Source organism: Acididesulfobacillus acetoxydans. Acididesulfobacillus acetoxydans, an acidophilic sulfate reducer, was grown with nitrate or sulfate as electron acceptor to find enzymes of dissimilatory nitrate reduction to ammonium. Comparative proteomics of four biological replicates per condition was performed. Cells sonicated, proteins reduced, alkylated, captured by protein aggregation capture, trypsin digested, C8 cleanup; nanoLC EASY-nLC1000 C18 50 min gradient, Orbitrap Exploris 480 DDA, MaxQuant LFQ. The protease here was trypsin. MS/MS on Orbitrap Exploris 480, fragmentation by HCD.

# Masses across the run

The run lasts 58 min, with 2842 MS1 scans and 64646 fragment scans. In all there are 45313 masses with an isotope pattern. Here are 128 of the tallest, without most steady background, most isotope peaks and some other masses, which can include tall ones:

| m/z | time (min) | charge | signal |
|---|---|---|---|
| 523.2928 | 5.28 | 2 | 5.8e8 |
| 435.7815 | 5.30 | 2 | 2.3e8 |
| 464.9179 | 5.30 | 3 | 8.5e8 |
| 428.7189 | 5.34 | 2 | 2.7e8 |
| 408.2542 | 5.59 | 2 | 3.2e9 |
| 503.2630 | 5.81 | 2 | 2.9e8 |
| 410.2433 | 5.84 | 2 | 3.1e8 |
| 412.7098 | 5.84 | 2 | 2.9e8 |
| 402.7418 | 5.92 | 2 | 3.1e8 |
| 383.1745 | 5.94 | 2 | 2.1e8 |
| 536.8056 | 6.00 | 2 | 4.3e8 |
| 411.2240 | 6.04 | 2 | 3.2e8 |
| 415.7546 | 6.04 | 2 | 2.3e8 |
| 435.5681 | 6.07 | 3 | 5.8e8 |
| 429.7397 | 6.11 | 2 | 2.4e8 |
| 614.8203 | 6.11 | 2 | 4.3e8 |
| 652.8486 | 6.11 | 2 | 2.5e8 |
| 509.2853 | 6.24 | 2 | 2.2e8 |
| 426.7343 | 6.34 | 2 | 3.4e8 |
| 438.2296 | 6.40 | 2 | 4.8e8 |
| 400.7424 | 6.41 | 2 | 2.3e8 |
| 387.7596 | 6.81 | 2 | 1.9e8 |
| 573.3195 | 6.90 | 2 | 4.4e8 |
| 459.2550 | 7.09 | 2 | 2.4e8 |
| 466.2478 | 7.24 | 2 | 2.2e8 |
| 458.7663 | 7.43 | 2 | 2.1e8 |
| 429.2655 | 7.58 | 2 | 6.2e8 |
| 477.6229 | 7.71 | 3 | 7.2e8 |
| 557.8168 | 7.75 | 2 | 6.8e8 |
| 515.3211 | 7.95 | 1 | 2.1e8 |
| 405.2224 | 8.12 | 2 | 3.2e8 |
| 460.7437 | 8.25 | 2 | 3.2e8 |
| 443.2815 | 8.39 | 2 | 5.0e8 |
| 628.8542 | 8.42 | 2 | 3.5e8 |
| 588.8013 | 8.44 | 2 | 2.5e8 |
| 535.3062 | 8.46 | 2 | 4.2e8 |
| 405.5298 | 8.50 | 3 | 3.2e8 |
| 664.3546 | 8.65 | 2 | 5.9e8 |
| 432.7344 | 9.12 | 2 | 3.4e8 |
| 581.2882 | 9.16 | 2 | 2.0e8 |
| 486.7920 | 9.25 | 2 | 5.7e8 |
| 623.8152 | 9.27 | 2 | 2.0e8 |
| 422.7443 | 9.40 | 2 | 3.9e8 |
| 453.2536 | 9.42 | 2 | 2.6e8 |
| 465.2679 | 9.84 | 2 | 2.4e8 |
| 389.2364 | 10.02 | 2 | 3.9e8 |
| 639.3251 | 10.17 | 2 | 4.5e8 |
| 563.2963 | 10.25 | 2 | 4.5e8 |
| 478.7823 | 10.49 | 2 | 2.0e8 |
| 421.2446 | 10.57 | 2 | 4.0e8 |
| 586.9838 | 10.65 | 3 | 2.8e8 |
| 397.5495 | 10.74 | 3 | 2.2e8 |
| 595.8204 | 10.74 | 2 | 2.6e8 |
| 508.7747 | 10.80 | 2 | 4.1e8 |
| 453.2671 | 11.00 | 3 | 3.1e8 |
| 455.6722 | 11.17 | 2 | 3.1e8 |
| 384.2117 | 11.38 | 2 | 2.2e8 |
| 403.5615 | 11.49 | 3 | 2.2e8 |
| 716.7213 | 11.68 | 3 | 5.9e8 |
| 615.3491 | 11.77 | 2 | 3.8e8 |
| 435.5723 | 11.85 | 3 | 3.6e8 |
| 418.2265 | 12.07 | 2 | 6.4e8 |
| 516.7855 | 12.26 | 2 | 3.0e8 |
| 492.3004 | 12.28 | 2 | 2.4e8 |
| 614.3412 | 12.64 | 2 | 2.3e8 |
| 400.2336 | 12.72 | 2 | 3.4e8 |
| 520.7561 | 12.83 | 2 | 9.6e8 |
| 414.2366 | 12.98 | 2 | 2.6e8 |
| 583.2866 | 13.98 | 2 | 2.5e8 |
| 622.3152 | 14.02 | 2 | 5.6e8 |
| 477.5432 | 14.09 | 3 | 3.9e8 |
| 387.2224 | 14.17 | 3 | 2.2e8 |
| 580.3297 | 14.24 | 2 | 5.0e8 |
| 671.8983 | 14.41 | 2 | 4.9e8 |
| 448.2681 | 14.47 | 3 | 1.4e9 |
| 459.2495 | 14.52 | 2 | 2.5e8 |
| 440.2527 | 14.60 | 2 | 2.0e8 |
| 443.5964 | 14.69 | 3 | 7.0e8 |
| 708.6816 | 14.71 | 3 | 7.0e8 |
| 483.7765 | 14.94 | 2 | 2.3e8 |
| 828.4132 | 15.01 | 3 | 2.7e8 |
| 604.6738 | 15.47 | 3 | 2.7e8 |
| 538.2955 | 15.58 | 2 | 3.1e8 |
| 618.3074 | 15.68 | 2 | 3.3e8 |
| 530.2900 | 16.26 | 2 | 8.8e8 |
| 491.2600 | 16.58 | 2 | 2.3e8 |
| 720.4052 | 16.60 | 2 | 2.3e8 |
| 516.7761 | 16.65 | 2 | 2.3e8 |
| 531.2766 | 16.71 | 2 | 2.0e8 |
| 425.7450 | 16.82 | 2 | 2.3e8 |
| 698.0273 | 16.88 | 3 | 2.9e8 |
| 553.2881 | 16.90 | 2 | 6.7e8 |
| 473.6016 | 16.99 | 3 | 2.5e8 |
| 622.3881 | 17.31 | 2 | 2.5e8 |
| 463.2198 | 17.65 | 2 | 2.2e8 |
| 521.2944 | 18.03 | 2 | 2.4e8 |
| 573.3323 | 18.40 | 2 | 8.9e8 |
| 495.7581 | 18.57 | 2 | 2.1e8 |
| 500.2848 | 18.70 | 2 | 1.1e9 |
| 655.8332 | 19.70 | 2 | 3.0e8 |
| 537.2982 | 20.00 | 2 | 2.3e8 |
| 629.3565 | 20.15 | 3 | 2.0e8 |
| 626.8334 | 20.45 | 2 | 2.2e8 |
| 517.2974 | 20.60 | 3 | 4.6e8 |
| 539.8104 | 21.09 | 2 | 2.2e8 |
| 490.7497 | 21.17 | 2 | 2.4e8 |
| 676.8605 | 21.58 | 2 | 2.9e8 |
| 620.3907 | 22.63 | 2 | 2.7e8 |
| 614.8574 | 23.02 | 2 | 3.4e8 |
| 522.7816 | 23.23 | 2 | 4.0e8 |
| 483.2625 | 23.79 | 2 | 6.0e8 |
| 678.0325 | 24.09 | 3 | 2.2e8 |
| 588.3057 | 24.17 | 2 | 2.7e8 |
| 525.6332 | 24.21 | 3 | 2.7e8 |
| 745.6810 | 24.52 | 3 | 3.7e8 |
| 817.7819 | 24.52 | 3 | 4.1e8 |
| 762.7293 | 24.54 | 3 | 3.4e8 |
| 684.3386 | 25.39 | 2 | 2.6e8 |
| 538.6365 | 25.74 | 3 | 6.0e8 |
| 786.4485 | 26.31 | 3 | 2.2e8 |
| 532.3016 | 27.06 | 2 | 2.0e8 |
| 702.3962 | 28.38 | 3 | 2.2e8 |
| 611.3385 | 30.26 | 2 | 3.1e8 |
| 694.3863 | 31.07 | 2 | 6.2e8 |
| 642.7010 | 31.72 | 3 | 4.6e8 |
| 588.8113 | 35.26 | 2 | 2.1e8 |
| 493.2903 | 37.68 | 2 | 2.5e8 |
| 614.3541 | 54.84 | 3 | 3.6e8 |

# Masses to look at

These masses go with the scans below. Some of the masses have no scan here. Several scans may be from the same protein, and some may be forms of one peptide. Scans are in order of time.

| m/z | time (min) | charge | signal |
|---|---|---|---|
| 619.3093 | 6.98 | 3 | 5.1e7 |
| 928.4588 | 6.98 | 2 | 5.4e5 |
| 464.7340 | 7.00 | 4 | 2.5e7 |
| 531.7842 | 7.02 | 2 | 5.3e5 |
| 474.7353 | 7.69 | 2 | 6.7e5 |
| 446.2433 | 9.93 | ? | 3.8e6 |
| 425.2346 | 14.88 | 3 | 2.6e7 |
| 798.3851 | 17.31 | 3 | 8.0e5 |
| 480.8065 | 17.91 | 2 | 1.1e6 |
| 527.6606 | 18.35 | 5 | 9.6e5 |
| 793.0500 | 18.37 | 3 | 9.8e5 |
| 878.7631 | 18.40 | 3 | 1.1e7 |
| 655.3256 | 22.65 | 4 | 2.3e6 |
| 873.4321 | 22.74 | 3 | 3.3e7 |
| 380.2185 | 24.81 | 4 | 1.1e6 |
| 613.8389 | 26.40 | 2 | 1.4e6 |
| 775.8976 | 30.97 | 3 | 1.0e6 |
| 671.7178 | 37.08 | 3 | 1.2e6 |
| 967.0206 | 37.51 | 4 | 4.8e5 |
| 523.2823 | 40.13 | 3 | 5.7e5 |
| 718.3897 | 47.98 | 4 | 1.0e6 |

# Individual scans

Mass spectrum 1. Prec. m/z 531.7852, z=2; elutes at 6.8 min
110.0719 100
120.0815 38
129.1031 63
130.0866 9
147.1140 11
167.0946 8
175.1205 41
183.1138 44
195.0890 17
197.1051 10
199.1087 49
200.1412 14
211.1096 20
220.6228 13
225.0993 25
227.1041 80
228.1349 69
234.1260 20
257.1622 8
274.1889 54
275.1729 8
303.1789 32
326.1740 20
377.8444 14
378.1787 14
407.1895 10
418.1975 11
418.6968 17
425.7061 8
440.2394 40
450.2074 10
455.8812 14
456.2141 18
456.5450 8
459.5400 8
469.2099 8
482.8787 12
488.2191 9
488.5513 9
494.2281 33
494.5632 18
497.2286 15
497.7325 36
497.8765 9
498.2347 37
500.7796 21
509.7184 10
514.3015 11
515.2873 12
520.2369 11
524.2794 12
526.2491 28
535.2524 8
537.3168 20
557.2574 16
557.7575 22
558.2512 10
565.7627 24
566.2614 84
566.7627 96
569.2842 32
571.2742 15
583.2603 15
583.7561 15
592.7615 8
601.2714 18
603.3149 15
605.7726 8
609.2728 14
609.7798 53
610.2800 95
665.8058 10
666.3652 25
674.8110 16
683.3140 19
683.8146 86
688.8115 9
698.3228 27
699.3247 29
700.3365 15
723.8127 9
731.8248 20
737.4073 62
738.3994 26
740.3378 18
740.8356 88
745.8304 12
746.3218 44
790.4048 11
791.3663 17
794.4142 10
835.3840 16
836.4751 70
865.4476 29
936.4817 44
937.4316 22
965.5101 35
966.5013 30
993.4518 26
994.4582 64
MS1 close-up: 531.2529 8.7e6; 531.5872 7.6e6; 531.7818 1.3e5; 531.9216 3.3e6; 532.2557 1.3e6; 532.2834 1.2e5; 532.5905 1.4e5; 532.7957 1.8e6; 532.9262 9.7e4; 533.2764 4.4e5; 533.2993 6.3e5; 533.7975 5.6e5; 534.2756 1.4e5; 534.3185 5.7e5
Possible identities:
1. PEVAEAYKR 0.99
Source protein: Ferritin- like diiron domain protein (DEACI_0288, A0A8S0WDX7)
Ion assignments: 175.1205 y1, 537.3168 y4, 666.3652 y5, 737.4073 y6, 836.4751 y7, 965.5101 y8, 227.1041 b2, 326.1740 b3, 526.2491 b5, 199.1087 a2

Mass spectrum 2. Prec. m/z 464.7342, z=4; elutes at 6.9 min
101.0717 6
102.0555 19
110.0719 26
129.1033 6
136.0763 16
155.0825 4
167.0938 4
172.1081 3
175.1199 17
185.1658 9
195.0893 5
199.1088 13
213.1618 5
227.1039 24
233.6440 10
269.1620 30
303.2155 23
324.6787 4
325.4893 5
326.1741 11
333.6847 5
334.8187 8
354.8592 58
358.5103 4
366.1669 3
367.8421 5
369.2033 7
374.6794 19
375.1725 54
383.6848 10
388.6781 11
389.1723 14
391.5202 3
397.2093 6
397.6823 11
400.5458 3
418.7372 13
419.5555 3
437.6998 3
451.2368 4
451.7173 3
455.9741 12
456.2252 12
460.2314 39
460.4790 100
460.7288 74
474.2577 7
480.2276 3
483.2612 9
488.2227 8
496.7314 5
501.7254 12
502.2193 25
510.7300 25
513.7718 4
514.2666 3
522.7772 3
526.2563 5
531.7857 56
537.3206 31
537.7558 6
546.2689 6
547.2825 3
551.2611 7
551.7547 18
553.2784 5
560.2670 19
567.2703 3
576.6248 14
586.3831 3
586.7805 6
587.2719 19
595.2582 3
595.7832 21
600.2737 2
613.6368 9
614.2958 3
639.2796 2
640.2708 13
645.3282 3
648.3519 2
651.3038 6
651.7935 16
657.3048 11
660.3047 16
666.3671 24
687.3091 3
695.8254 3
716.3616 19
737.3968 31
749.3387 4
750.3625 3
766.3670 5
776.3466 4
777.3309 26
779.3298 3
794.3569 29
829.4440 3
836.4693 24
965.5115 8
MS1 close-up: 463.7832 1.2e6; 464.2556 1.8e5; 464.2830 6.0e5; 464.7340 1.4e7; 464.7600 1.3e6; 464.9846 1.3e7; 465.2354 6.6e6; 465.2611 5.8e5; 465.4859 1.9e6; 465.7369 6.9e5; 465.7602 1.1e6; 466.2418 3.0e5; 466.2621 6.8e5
Relative to scan 1, this peptide measures about 793.35 Da heavier. The two peak together, so the shorter may have broken off the longer in the ion source. The peaks in common include scan 1's y1, y4, y5, y6, y7 and y8.
Possible identities:
1. QADREGHPEVAEAYKR 0.99
Source protein: Ferritin- like diiron domain protein (DEACI_0288, A0A8S0WDX7)
Ion assignments: 175.1199 y1, 303.2155 y2, 233.6440 y3^2, 537.3206 y4, 269.1620 y4^2, 666.3671 y5, 333.6847 y5^2, 737.3968 y6, 369.2033 y6^2, 836.4693 y7, 418.7372 y7^2, 965.5115 y8, 483.2612 y8^2, 531.7857 y9^2, 354.8592 y9^3, 400.5458 y10^3, 419.5555 y11^3, 576.6248 y15^3, 600.2737 b5, 657.3048 b6, 794.3569 b7, 397.6823 b7^2, 510.7300 b9^2, 560.2670 b10^2, 595.7832 b11^2, 660.3047 b12^2, 695.8254 b13^2, 648.3519 y5-H2O, 324.6787 y5-H2O^2, 474.2577 y8-H2O^2, 522.7772 y9-H2O^2, 639.2796 b6-H2O, 640.2708 b6-NH3, 776.3466 b7-H2O, 777.3309 b7-NH3, 388.6781 b7-H2O^2, 389.1723 b7-NH3^2, 437.6998 b8-NH3^2, 501.7254 b9-H2O^2, 502.2193 b9-NH3^2, 551.2611 b10-H2O^2, 551.7547 b10-NH3^2, 586.7805 b11-H2O^2, 587.2719 b11-NH3^2, 651.3038 b12-H2O^2, 651.7935 b12-NH3^2, 687.3091 b13-NH3^2, 101.0717 a1, 172.1081 a2, 766.3670 a7, 460.2314 precursor-H2O^4, 460.4790 precursor-NH3^4, 167.0938 internal GH-CO, 195.0893 internal GH, 199.1088 internal PE-CO, 227.1039 internal PE, 326.1741 internal PEV, 397.2093 internal PEVA, 526.2563 internal PEVAE, 102.0555 imm E, 110.0719 imm H, 136.0763 imm Y, 460.7288 precursor-NH3^4 isotope

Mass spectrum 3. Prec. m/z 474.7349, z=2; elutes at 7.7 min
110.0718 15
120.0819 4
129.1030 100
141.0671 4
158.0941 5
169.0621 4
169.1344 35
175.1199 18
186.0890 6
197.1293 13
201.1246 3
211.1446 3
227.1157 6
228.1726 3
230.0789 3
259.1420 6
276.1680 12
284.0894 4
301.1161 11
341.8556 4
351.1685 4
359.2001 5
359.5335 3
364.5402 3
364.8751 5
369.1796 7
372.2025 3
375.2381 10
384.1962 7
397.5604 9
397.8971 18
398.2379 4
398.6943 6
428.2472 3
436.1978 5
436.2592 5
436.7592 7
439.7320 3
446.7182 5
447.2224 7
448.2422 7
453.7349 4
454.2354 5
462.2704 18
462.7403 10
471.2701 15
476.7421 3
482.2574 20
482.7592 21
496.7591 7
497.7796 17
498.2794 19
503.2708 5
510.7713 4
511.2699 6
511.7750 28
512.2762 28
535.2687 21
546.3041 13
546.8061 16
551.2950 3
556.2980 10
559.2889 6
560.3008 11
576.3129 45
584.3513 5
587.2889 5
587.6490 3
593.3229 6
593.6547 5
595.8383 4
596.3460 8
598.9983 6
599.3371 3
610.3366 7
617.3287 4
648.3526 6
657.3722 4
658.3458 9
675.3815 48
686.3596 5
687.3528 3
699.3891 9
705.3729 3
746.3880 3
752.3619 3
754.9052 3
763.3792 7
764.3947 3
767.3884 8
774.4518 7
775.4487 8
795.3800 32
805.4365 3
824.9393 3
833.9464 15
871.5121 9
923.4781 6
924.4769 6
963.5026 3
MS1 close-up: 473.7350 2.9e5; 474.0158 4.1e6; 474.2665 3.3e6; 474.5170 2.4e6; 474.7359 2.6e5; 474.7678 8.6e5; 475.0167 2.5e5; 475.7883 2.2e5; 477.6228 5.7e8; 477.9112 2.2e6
Possible identities:
1. ANDIVNM(ox)R 0.90
Source protein: Cobyric acid synthase (cobQ, A0A8S0W8L8)
Ion assignments: 175.1199 y1, 436.1978 y3, 535.2687 y4, 648.3526 y5, 763.3792 y6, 186.0890 b2, 301.1161 b3, 372.2025 y3-CH4SO, 471.2701 y4-CH4SO, 584.3513 y5-CH4SO, 169.0621 b2-NH3, 284.0894 b3-NH3, 158.0941 a2
Likely co-fragmented peptide: VKGTVDREHPVVNSVTR/4 at m/z 474.01, with 228.1726 b2, 276.1680 y2, 375.2381 y3, 462.2704 y4, 576.3129 y5, 675.3815 y6, 774.4518 y7

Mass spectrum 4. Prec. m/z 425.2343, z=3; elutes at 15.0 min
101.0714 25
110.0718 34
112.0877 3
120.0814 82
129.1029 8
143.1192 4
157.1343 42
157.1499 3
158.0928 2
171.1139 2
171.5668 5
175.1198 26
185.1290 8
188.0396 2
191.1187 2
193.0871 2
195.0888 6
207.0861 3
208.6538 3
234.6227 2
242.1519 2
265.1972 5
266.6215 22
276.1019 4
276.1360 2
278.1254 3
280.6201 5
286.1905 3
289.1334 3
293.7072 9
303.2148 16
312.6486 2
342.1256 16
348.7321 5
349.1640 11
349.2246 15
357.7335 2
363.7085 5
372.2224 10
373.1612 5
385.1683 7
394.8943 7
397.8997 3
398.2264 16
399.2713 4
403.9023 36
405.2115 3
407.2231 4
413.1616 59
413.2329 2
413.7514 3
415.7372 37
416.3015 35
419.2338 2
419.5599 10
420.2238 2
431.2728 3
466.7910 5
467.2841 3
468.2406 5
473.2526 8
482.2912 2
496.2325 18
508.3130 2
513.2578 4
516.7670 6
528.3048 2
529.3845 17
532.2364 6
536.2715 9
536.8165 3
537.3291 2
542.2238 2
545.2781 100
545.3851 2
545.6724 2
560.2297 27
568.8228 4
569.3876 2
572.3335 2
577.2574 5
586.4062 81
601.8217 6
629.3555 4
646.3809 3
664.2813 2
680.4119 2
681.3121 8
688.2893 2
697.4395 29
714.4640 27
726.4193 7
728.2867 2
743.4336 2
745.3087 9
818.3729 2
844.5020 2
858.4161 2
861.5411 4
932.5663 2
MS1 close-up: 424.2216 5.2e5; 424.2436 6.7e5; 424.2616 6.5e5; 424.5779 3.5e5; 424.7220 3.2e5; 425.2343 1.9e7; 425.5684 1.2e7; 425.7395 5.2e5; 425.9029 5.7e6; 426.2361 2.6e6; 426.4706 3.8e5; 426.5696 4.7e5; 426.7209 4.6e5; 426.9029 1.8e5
Possible identities:
1. HGM(ox)AFQGLLKR 0.99
Source protein: Ferritin- like diiron domain protein (DEACI_0288, A0A8S0WDX7)
Ion assignments: 175.1198 y1, 303.2148 y2, 416.3015 y3, 208.6538 y3^2, 529.3845 y4, 265.1972 y4^2, 586.4062 y5, 293.7072 y5^2, 714.4640 y6, 357.7335 y6^2, 861.5411 y7, 431.2728 y7^2, 932.5663 y8, 466.7910 y8^2, 568.8228 y10^2, 195.0888 b2, 342.1256 b3, 171.5668 b3^2, 413.1616 b4, 207.0861 b4^2, 560.2297 b5, 280.6201 b5^2, 688.2893 b6, 745.3087 b7, 373.1612 b7^2, 158.0928 y1-NH3, 286.1905 y2-NH3, 399.2713 y3-NH3, 569.3876 y5-NH3, 697.4395 y6-NH3, 349.2246 y6-NH3^2, 844.5020 y7-NH3, 536.8165 y10-CH4SO^2, 278.1254 b3-CH4SO, 349.1640 b4-CH4SO, 496.2325 b5-CH4SO, 542.2238 b5-H2O, 681.3121 b7-CH4SO, 728.2867 b7-NH3, 385.1683 a4, 532.2364 a5, 403.9023 precursor-CH4SO^3, 419.2338 precursor-H2O^3, 419.5599 precursor-NH3^3, 143.1192 internal GL-CO, 171.1139 internal GL, 276.1019 internal GM(ox)A, 276.1360 internal FQ, 101.0714 imm Q, 110.0718 imm H, 112.0877 imm R-NH3, 120.0814 imm F

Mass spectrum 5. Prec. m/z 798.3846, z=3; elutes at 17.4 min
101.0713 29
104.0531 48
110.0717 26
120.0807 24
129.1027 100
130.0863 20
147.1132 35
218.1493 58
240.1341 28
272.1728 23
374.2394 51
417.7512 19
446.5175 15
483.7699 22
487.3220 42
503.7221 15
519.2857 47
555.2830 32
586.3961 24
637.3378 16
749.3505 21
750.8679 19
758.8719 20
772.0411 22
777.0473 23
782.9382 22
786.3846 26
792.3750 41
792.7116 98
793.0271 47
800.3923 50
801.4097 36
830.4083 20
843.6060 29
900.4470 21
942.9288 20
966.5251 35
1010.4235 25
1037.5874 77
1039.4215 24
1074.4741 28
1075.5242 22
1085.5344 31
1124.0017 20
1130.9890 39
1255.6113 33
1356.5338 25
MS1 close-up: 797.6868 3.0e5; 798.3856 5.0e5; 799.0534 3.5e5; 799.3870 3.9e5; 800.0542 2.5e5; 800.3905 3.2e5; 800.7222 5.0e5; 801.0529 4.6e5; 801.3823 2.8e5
Possible identities:
1. FSEKNESGMQW(diox)ADQHVIGVAK 0.40
Source protein: Ferritin- like diiron domain protein (DEACI_0288, A0A8S0WDX7), if the peptide is right
Ion assignments: 147.1132 y1, 218.1493 y2, 374.2394 y4, 487.3220 y5, 586.3961 y6, 966.5251 y9, 483.7699 y9^2, 1037.5874 y10, 519.2857 y10^2, 786.3846 y14^2, 1010.4235 b9, 1356.5338 b11, 1124.0017 b20^2, 129.1027 y1-H2O, 130.0863 y1-NH3, 417.7512 y8-NH3^2, 749.3505 y13-NH3^2, 942.9288 y17-NH3^2, 792.3750 precursor-H2O^3, 792.7116 precursor-NH3^3, 101.0713 imm Q, 104.0531 imm M, 110.0717 imm H, 120.0807 imm F

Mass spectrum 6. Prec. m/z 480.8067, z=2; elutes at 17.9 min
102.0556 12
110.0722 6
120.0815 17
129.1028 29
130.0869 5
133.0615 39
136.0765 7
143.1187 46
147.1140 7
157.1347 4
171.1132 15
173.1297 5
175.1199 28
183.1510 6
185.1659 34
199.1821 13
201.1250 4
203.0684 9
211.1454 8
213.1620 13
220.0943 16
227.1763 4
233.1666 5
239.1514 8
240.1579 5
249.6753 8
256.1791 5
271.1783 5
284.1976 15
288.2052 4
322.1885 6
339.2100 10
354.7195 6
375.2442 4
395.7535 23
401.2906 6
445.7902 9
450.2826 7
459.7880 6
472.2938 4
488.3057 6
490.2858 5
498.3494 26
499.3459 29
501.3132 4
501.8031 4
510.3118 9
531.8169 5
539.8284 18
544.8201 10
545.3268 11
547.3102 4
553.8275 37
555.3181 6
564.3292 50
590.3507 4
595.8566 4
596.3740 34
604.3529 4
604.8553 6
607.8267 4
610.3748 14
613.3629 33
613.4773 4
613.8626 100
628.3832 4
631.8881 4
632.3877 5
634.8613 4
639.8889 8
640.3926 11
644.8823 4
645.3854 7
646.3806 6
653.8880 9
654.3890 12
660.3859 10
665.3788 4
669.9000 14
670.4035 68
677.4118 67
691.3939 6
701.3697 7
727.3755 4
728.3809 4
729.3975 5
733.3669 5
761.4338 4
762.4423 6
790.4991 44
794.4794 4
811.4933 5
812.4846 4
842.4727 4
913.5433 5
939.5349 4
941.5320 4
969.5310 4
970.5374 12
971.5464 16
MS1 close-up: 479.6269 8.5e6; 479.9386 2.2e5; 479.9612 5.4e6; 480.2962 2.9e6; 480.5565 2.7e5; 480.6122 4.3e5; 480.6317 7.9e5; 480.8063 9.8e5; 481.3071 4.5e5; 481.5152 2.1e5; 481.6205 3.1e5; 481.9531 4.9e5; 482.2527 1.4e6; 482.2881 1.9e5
Possible identities:
1. GIILNKFR 0.99
Source protein: Cobyric acid synthase (cobQ, A0A8S0W8L8)
Ion assignments: 175.1199 y1, 322.1885 y2, 450.2826 y3, 564.3292 y4, 677.4118 y5, 339.2100 y5^2, 790.4991 y6, 395.7535 y6^2, 171.1132 b2, 284.1976 b3, 660.3859 y5-NH3, 143.1187 a2, 472.2938 precursor-NH3^2, 120.0815 imm F

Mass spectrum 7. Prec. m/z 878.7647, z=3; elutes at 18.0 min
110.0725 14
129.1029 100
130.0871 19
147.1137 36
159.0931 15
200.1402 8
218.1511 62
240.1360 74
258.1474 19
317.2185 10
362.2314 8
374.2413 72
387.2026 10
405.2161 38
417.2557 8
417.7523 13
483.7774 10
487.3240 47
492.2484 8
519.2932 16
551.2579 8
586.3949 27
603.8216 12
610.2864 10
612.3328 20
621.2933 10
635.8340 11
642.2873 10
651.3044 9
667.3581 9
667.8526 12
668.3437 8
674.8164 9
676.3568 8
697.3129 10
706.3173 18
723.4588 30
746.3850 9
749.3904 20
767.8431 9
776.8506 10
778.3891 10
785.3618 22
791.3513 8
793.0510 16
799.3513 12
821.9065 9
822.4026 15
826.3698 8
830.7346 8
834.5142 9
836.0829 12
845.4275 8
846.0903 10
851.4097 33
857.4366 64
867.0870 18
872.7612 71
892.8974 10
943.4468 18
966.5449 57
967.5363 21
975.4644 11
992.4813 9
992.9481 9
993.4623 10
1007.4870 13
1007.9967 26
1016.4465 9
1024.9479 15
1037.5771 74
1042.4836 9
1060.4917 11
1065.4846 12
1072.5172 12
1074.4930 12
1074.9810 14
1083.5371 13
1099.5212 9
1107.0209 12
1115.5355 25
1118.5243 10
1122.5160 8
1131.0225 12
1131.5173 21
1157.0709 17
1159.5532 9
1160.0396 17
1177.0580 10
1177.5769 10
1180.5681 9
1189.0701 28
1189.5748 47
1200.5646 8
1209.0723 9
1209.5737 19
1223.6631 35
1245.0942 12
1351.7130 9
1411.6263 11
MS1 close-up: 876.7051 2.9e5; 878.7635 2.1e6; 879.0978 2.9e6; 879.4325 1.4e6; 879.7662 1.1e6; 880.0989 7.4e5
Possible identities:
1. EKFSEKNESGM(ox)QWADQHVIGVAK 0.99
Source protein: Ferritin- like diiron domain protein (DEACI_0288, A0A8S0WDX7)
Ion assignments: 147.1137 y1, 218.1511 y2, 317.2185 y3, 374.2413 y4, 487.3240 y5, 586.3949 y6, 723.4588 y7, 362.2314 y7^2, 966.5449 y9, 483.7774 y9^2, 1037.5771 y10, 519.2932 y10^2, 1223.6631 y11, 612.3328 y11^2, 1351.7130 y12, 676.3568 y12^2, 778.3891 y14^2, 821.9065 y15^2, 943.4468 y17^2, 1007.4870 y18^2, 1115.5355 y20^2, 1189.0701 y21^2, 793.0510 y21^3, 258.1474 b2, 405.2161 b3, 492.2484 b4, 621.2933 b5, 749.3904 b6, 992.4813 b8, 642.2873 b11^2, 1411.6263 b12, 706.3173 b12^2, 799.3513 b13^2, 1024.9479 b17^2, 1074.4930 b18^2, 1131.0225 b19^2, 1159.5532 b20^2, 1209.0723 b21^2, 129.1029 y1-H2O, 130.0871 y1-NH3, 200.1402 y2-H2O, 417.7523 y8-NH3^2, 603.8216 y11-NH3^2, 667.3581 y12-H2O^2, 667.8526 y12-NH3^2, 1083.5371 y20-CH4SO^2, 1107.0209 y20-NH3^2, 1157.0709 y21-CH4SO^2, 1180.5681 y21-NH3^2, 240.1360 b2-H2O, 387.2026 b3-H2O, 845.4275 b7-H2O, 1118.5243 b10-H2O, 697.3129 b12-H2O^2, 826.3698 b14-NH3^2, 1016.4465 b17-NH3^2, 1065.4846 b18-H2O^2, 1122.5160 b19-NH3^2, 1200.5646 b21-NH3^2, 857.4366 precursor-CH4SO^3, 872.7612 precursor-H2O^3, 110.0725 imm H, 159.0931 imm W, 822.4026 y15^2 isotope, 1007.9967 y18^2 isotope, 1131.5173 b19^2 isotope, 1189.5748 y21^2 isotope, 1209.5737 b21^2 isotope

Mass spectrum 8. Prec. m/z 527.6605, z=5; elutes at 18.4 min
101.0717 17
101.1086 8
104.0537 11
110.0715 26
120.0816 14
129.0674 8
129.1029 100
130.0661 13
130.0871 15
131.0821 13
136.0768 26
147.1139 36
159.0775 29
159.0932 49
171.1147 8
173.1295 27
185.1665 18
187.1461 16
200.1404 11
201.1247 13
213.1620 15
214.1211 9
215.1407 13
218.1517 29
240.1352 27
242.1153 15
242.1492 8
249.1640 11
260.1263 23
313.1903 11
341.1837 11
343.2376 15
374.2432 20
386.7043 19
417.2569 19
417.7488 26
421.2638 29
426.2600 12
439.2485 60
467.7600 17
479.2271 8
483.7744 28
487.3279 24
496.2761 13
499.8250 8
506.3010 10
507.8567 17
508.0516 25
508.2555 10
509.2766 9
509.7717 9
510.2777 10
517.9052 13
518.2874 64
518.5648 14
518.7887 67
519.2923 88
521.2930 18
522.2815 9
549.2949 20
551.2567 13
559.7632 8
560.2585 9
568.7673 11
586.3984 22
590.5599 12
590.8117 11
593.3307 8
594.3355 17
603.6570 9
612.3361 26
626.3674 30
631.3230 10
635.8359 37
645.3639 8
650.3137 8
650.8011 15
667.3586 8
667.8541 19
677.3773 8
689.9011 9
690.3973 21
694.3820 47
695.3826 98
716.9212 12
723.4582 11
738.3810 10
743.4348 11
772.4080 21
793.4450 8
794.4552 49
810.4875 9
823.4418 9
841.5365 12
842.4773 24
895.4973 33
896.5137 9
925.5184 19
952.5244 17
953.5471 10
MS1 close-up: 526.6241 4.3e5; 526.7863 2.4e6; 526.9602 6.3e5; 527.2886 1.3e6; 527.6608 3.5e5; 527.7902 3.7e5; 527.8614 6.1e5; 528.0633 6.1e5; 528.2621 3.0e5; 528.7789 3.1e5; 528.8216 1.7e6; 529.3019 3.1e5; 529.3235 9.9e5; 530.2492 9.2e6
The same neutral mass as scan 7, at another charge and at about the same time. Shared peaks include scan 7's y2, y4, y5, y6, y7, y9^2, y10^2 and y11^2.
Possible identities:
1. EKFSEKNESGM(ox)QWADQHVIGVAK 0.99
Source protein: Ferritin- like diiron domain protein (DEACI_0288, A0A8S0WDX7)
Ion assignments: 147.1139 y1, 218.1517 y2, 374.2432 y4, 487.3279 y5, 586.3984 y6, 723.4582 y7, 426.2600 y8^2, 483.7744 y9^2, 519.2923 y10^2, 612.3361 y11^2, 568.7673 b10^2, 129.1029 y1-H2O, 130.0871 y1-NH3, 200.1404 y2-H2O, 201.1247 y2-NH3, 417.7488 y8-NH3^2, 667.3586 y12-H2O^2, 667.8541 y12-NH3^2, 240.1352 b2-H2O, 559.7632 b10-H2O^2, 560.2585 b10-NH3^2, 101.0717 imm Q, 101.1086 imm K, 104.0537 imm M, 110.0715 imm H, 120.0816 imm F, 159.0932 imm W

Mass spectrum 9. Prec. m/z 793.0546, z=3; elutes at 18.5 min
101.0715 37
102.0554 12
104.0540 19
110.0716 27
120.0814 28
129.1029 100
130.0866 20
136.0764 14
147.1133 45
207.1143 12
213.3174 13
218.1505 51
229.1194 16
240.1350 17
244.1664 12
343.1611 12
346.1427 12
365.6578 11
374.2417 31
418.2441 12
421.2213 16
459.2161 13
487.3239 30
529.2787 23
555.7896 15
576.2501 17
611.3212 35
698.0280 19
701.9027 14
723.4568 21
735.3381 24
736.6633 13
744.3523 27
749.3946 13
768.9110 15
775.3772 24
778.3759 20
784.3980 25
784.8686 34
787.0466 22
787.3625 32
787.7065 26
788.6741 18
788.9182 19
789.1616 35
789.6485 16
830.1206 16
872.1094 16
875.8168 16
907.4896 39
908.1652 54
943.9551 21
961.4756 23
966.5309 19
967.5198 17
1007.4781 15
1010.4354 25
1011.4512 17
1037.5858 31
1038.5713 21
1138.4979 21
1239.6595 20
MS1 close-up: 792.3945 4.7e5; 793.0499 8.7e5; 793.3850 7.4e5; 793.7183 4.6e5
Against scan 8, the neutral mass is about 257.12 Da lighter. Recurring here: scan 8's y1, y2, y4, y5 and y7.
Possible identities:
1. FSEKNESGM(ox)QWADQHVIGVAK 0.75
2. FSEKNESGMQW(ox)ADQHVIGVAK 0.20
The doubt is over which residue is modified.
Source protein: Ferritin- like diiron domain protein (DEACI_0288, A0A8S0WDX7)
Ion assignments, taking the likeliest candidate: 147.1133 y1, 218.1505 y2, 374.2417 y4, 487.3239 y5, 244.1664 y5^2, 723.4568 y7, 966.5309 y9, 1037.5858 y10, 778.3759 y14^2, 1007.4781 y18^2, 735.3381 b6, 129.1029 y1-H2O, 130.0866 y1-NH3, 346.1427 b3-H2O, 207.1143 a2, 787.0466 precursor-H2O^3, 787.3625 precursor-NH3^3, 101.0715 imm Q, 102.0554 imm E, 104.0540 imm M, 110.0716 imm H, 120.0814 imm F

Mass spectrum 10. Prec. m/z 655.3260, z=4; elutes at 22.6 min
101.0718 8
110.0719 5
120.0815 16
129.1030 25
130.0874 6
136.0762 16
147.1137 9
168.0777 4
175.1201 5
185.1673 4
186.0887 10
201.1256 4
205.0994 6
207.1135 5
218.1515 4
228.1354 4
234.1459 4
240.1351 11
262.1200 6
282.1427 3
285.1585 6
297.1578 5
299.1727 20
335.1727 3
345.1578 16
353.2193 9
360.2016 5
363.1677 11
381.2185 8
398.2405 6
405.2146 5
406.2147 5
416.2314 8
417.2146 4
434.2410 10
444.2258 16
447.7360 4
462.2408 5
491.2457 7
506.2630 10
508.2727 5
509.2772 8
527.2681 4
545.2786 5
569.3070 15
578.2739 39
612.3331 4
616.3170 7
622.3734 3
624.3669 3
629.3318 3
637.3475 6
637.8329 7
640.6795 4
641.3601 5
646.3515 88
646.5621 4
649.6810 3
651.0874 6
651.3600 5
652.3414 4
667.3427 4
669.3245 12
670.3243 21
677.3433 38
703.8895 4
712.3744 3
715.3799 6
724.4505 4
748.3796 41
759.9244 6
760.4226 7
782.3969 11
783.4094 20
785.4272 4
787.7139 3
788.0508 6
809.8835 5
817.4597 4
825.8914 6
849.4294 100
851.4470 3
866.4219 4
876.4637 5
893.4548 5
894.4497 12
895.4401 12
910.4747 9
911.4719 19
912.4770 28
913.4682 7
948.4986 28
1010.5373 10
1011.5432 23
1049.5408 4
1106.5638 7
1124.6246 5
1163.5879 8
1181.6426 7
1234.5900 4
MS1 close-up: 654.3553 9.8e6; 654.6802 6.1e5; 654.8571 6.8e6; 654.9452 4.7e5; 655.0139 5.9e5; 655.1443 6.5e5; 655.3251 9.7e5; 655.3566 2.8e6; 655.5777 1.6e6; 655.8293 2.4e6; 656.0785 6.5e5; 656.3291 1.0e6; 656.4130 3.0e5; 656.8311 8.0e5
Against scan 8, the neutral mass is about 15.99 Da lighter. The peaks in common include scan 8's y1, y2 and y11^2.
Possible identities:
1. EKFSEKNESGMQWADQHVIGVAK 0.60
Source protein: Ferritin- like diiron domain protein (DEACI_0288, A0A8S0WDX7), if the peptide is right
Ion assignments: 147.1137 y1, 218.1515 y2, 612.3331 y11^2, 787.7139 y21^3, 405.2146 b3, 129.1030 y1-H2O, 130.0874 y1-NH3, 201.1256 y2-NH3, 240.1351 b2-H2O, 101.0718 imm Q, 110.0719 imm H, 120.0815 imm F, 788.0508 y21^3 isotope
Likely co-fragmented peptide: FGGTVTAVSMGGAR/2 at m/z 655.83, with 175.1201 y1, 205.0994 b2, 262.1200 b3, 360.2016 y4, 363.1677 b4, 491.2457 y5, 578.2739 y6, 677.3433 y7, 748.3796 y8, 849.4294 y9, 948.4986 y10, 1049.5408 y11, 1106.5638 y12, 1163.5879 y13

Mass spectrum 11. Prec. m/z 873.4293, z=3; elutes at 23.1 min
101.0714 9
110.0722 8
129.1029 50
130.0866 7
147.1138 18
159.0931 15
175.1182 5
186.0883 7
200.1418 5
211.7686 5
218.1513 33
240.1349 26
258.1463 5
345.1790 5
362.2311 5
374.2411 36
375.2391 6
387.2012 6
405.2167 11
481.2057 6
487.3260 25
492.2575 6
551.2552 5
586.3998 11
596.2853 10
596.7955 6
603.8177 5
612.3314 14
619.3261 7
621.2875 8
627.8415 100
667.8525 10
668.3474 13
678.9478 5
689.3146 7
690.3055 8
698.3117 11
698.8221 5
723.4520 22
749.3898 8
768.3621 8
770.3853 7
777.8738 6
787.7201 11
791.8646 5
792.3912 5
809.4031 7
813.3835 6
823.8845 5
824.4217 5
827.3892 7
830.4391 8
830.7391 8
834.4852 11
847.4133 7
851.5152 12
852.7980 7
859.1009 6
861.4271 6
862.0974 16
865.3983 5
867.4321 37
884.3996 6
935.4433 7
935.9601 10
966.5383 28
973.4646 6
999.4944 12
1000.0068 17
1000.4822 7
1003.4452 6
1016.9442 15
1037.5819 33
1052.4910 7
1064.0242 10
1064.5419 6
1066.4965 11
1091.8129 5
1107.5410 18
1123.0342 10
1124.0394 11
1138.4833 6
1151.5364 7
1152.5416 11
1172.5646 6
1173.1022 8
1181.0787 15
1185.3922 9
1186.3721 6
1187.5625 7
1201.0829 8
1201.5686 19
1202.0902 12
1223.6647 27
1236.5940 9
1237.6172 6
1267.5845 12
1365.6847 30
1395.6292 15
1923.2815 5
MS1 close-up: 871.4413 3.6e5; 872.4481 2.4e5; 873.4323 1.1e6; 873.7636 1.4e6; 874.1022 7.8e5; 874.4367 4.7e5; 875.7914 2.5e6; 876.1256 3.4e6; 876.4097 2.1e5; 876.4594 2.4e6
Against scan 8, this peptide measures about 16.00 Da lighter. Recurring here: that scan's y1, y2, y4, y5, y6, y7 and y11^2.
Possible identities:
1. EKFSEKNESGMQWADQHVIGVAK 0.99
Source protein: Ferritin- like diiron domain protein (DEACI_0288, A0A8S0WDX7)
Ion assignments: 147.1138 y1, 218.1513 y2, 374.2411 y4, 487.3260 y5, 586.3998 y6, 723.4520 y7, 362.2311 y7^2, 851.5152 y8, 966.5383 y9, 1037.5819 y10, 1223.6647 y11, 612.3314 y11^2, 770.3853 y14^2, 935.4433 y17^2, 999.4944 y18^2, 1064.0242 y19^2, 1107.5410 y20^2, 1181.0787 y21^2, 787.7201 y21^3, 258.1463 b2, 405.2167 b3, 492.2575 b4, 621.2875 b5, 749.3898 b6, 1267.5845 b11, 1395.6292 b12, 698.3117 b12^2, 884.3996 b15^2, 1016.9442 b17^2, 1066.4965 b18^2, 1123.0342 b19^2, 1151.5364 b20^2, 1201.0829 b21^2, 1236.5940 b22^2, 129.1029 y1-H2O, 130.0866 y1-NH3, 200.1418 y2-H2O, 834.4852 y8-NH3, 603.8177 y11-NH3^2, 667.8525 y12-NH3^2, 1172.5646 y21-NH3^2, 240.1349 b2-H2O, 387.2012 b3-H2O, 689.3146 b12-H2O^2, 867.4321 precursor-H2O^3, 345.1790 internal SEK, 101.0714 imm Q, 110.0722 imm H, 159.0931 imm W

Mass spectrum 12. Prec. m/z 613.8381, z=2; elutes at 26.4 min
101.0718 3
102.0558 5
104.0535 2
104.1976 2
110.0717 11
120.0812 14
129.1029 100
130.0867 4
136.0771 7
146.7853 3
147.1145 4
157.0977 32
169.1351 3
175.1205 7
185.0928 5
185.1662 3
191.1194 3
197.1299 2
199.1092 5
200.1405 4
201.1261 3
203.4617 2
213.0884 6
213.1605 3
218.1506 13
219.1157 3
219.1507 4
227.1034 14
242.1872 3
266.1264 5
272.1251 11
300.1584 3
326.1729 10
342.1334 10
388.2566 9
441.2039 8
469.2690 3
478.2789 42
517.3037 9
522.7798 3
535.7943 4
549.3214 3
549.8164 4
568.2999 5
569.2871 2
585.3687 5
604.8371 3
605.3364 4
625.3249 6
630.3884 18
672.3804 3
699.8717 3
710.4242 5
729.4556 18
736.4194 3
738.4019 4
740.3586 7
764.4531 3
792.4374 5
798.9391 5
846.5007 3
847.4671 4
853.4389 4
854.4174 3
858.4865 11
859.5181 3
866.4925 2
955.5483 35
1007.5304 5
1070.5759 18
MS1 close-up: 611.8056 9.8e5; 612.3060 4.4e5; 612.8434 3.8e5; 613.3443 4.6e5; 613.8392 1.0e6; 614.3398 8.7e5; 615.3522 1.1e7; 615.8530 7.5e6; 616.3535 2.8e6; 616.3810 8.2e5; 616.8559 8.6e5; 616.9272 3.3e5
Possible identities:
1. GVDPEVIEGLKA 0.99
Source protein: Ferritin- like diiron domain protein (DEACI_0288, A0A8S0WDX7)
Ion assignments: 218.1506 y2, 388.2566 y4, 517.3037 y5, 630.3884 y6, 729.4556 y7, 955.5483 y9, 478.2789 y9^2, 1070.5759 y10, 535.7943 y10^2, 157.0977 b2, 272.1251 b3, 200.1405 y2-H2O, 201.1261 y2-NH3, 469.2690 y9-H2O^2, 129.1029 a2, 604.8371 precursor-H2O^2, 185.0928 internal DP-CO, 185.1662 internal VI-CO, 199.1092 internal PE-CO, 213.0884 internal DP, 213.1605 internal VI, 227.1034 internal PE, 242.1872 internal LK, 300.1584 internal IEG, 326.1729 internal PEV, 342.1334 internal DPE, 568.2999 internal PEVIE, 625.3249 internal PEVIEG, 102.0558 imm E, 605.3364 precursor-H2O^2 isotope

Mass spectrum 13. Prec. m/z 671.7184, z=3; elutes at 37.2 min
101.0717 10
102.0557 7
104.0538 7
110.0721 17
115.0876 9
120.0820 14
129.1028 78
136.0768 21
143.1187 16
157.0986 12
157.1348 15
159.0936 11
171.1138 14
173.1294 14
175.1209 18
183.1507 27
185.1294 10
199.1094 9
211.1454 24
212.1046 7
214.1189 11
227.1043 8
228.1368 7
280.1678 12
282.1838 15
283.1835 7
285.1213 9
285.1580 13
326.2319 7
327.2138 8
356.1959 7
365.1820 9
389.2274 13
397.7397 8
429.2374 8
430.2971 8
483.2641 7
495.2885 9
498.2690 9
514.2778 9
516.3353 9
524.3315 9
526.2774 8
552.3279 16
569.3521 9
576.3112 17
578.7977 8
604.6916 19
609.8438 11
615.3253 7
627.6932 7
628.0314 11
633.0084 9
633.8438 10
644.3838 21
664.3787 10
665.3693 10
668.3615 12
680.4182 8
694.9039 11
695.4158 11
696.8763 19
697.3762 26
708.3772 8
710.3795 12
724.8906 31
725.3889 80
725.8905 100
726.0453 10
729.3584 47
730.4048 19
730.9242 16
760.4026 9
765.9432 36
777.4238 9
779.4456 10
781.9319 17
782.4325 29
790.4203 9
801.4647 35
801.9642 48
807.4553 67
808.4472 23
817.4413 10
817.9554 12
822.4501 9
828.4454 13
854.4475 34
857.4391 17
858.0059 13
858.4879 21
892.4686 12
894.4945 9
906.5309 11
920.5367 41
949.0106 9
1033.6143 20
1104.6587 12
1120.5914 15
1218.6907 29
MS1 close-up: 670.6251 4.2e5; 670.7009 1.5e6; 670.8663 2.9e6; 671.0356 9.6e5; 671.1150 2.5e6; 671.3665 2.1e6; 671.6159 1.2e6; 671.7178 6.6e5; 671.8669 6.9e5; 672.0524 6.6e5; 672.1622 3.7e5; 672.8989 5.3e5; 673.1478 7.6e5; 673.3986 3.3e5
Possible identities:
1. GGSPLAAAAVNALIYQAAAKR 0.99
Source protein: Cobyric acid synthase (cobQ, A0A8S0W8L8)
Ion assignments: 175.1209 y1, 516.3353 y5, 644.3838 y6, 807.4553 y7, 920.5367 y8, 1033.6143 y9, 1104.6587 y10, 1218.6907 y11, 609.8438 y11^2, 694.9039 y13^2, 765.9432 y15^2, 801.4647 y16^2, 858.0059 y17^2, 906.5309 y18^2, 604.6916 y18^3, 483.2641 b6, 790.4203 y7-NH3, 777.4238 b10-H2O, 892.4686 b11-NH3, 214.1189 internal AAA, 282.1838 internal PLA, 285.1580 internal AVN, 356.1959 internal AAVN, 101.0717 imm Q, 136.0768 imm Y, 801.9642 y16^2 isotope

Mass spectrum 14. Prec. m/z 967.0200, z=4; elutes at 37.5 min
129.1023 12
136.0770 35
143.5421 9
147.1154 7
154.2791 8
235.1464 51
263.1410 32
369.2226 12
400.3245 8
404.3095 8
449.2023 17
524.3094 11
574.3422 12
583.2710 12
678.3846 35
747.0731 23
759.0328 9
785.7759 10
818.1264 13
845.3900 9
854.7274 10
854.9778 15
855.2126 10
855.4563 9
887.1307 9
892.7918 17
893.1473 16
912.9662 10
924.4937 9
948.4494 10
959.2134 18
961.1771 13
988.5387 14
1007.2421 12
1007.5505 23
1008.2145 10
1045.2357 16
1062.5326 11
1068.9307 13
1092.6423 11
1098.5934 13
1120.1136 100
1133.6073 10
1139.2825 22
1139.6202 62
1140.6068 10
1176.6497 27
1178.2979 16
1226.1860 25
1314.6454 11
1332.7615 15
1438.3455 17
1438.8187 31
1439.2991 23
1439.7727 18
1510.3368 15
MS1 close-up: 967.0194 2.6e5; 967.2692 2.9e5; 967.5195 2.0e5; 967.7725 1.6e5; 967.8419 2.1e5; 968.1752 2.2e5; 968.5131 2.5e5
Possible identities:
1. YVADPDALGSPDLVVIPGSKNTLADLRFLHDSGLAAR at M+1 0.90
Source protein: Cobyric acid synthase (cobQ, A0A8S0W8L8)
Ion assignments: 574.3422 y6, 678.3846 y12^2, 1120.1136 y21^2, 747.0731 y21^3, 1176.6497 y22^2, 1226.1860 y23^2, 959.2134 y27^3, 1510.3368 y29^2, 1007.2421 y29^3, 1139.2825 y33^3, 263.1410 b2, 449.2023 b4, 845.3900 b8, 1314.6454 b13, 235.1464 a2, 524.3094 internal PDLVV, 136.0770 imm Y, 1139.6202 y33^3 isotope

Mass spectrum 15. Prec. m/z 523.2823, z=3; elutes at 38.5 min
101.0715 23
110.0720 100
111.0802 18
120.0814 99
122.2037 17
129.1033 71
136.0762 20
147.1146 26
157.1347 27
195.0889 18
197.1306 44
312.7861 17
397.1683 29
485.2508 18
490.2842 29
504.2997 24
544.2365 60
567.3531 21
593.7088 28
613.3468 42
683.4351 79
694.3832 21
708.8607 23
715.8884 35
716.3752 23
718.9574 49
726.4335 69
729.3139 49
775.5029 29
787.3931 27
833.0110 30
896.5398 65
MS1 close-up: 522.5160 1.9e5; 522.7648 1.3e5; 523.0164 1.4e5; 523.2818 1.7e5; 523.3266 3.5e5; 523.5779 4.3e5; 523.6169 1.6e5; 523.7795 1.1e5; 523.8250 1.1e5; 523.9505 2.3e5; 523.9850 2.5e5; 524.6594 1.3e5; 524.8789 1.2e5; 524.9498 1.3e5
Possible identities:
1. HGMAFQGLLKRYF 0.99
Source protein: Ferritin- like diiron domain protein (DEACI_0288, A0A8S0WDX7)
Ion assignments: 485.2508 y3, 613.3468 y4, 726.4335 y5, 896.5398 y7, 715.8884 y12^2, 195.0889 b2, 397.1683 b4, 544.2365 b5, 729.3139 b7, 101.0715 imm Q, 110.0720 imm H, 120.0814 imm F, 136.0762 imm Y

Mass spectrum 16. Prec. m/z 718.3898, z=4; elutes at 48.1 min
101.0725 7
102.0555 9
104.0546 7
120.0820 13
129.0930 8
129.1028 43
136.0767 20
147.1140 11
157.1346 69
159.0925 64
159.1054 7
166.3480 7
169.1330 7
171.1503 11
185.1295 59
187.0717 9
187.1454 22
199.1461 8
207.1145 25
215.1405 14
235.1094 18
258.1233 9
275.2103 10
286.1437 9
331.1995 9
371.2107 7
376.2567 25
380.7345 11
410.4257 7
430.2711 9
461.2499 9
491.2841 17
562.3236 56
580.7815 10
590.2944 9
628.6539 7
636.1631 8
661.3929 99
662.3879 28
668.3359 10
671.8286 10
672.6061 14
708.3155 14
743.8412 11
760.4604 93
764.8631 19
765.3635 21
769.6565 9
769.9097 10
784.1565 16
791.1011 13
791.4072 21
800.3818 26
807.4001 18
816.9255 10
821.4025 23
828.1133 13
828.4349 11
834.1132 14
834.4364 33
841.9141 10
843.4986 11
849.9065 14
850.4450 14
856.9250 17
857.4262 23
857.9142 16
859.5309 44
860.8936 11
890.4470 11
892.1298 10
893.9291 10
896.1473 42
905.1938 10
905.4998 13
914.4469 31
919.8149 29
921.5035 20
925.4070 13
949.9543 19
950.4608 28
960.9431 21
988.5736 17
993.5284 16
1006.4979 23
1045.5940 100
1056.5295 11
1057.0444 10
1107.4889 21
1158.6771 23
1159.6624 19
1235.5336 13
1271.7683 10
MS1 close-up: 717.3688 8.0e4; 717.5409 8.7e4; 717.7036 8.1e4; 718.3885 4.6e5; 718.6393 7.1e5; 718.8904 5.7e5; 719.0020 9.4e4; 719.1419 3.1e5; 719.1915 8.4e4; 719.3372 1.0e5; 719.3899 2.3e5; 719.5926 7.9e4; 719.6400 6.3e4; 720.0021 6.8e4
Possible identities:
1. IAWEEAEHASKFAELLGEVVVADTKK 0.90
Source protein: Ferritin- like diiron domain protein (DEACI_0288, A0A8S0WDX7)
Ion assignments: 147.1140 y1, 275.2103 y2, 376.2567 y3, 491.2841 y4, 562.3236 y5, 661.3929 y6, 331.1995 y6^2, 760.4604 y7, 380.7345 y7^2, 859.5309 y8, 430.2711 y8^2, 988.5736 y9, 1045.5940 y10, 1158.6771 y11, 1271.7683 y12, 791.1011 y22^3, 834.1132 y23^3, 919.8149 y25^3, 185.1295 b2, 371.2107 b3, 800.3818 b14^2, 856.9250 b15^2, 1006.4979 b18^2, 129.1028 y1-H2O, 157.1346 a2, 171.1503 internal VV-CO, 187.0717 internal GE, 199.1461 internal VV, 258.1233 internal AW, 286.1437 internal GEV, 102.0555 imm E, 120.0820 imm F, 159.0925 imm W, 857.4262 b15^2 isotope

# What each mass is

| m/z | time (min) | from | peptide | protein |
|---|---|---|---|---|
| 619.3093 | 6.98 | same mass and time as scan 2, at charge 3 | QADREGHPEVAEAYKR | Ferritin- like diiron domain protein (A0A8S0WDX7) |
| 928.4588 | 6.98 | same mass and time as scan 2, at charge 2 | QADREGHPEVAEAYKR | Ferritin- like diiron domain protein (A0A8S0WDX7) |
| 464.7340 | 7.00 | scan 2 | QADREGHPEVAEAYKR | Ferritin- like diiron domain protein (A0A8S0WDX7) |
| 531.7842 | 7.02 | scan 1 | PEVAEAYKR | Ferritin- like diiron domain protein (A0A8S0WDX7) |
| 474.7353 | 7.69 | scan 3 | ANDIVNM(ox)R | cobQ |
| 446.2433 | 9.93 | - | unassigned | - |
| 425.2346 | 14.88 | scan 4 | HGM(ox)AFQGLLKR | Ferritin- like diiron domain protein (A0A8S0WDX7) |
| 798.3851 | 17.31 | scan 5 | FSEKNESGMQW(diox)ADQHVIGVAK (only a guess) | Ferritin- like diiron domain protein (A0A8S0WDX7), if the peptide is right |
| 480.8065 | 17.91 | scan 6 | GIILNKFR | cobQ |
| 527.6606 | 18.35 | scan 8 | EKFSEKNESGM(ox)QWADQHVIGVAK | Ferritin- like diiron domain protein (A0A8S0WDX7) |
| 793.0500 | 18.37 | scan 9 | FSEKNESGM(ox)QWADQHVIGVAK (site uncertain) | Ferritin- like diiron domain protein (A0A8S0WDX7) |
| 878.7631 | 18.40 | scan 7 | EKFSEKNESGM(ox)QWADQHVIGVAK | Ferritin- like diiron domain protein (A0A8S0WDX7) |
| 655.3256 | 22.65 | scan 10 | EKFSEKNESGMQWADQHVIGVAK (uncertain) | Ferritin- like diiron domain protein (A0A8S0WDX7), if the peptide is right |
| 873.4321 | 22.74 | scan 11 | EKFSEKNESGMQWADQHVIGVAK | Ferritin- like diiron domain protein (A0A8S0WDX7) |
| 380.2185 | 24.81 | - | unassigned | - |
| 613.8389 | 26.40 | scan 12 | GVDPEVIEGLKA | Ferritin- like diiron domain protein (A0A8S0WDX7) |
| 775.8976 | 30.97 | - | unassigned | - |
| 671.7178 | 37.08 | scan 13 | GGSPLAAAAVNALIYQAAAKR | cobQ |
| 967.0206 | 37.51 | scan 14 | YVADPDALGSPDLVVIPGSKNTLADLRFLHDSGLAAR at M+1 | cobQ |
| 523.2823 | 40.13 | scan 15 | HGMAFQGLLKRYF | Ferritin- like diiron domain protein (A0A8S0WDX7) |
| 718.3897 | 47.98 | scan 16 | IAWEEAEHASKFAELLGEVVVADTKK | Ferritin- like diiron domain protein (A0A8S0WDX7) |

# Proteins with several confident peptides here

- Scans 1, 2, 4, 7, 8, 9, 11, 12, 15 and 16: 8 peptides of Ferritin- like diiron domain protein (DEACI_0288, A0A8S0WDX7). These scans cover residues 30-64, 82-123 and 168-180 of its 180 residues. Scans 5 and 10 may belong here too.
- Scans 3, 6, 13 and 14: 4 peptides of Cobyric acid synthase (cobQ, A0A8S0W8L8). These scans cover residues 190-210, 357-364, 405-412 and 511-547 of its 731 residues.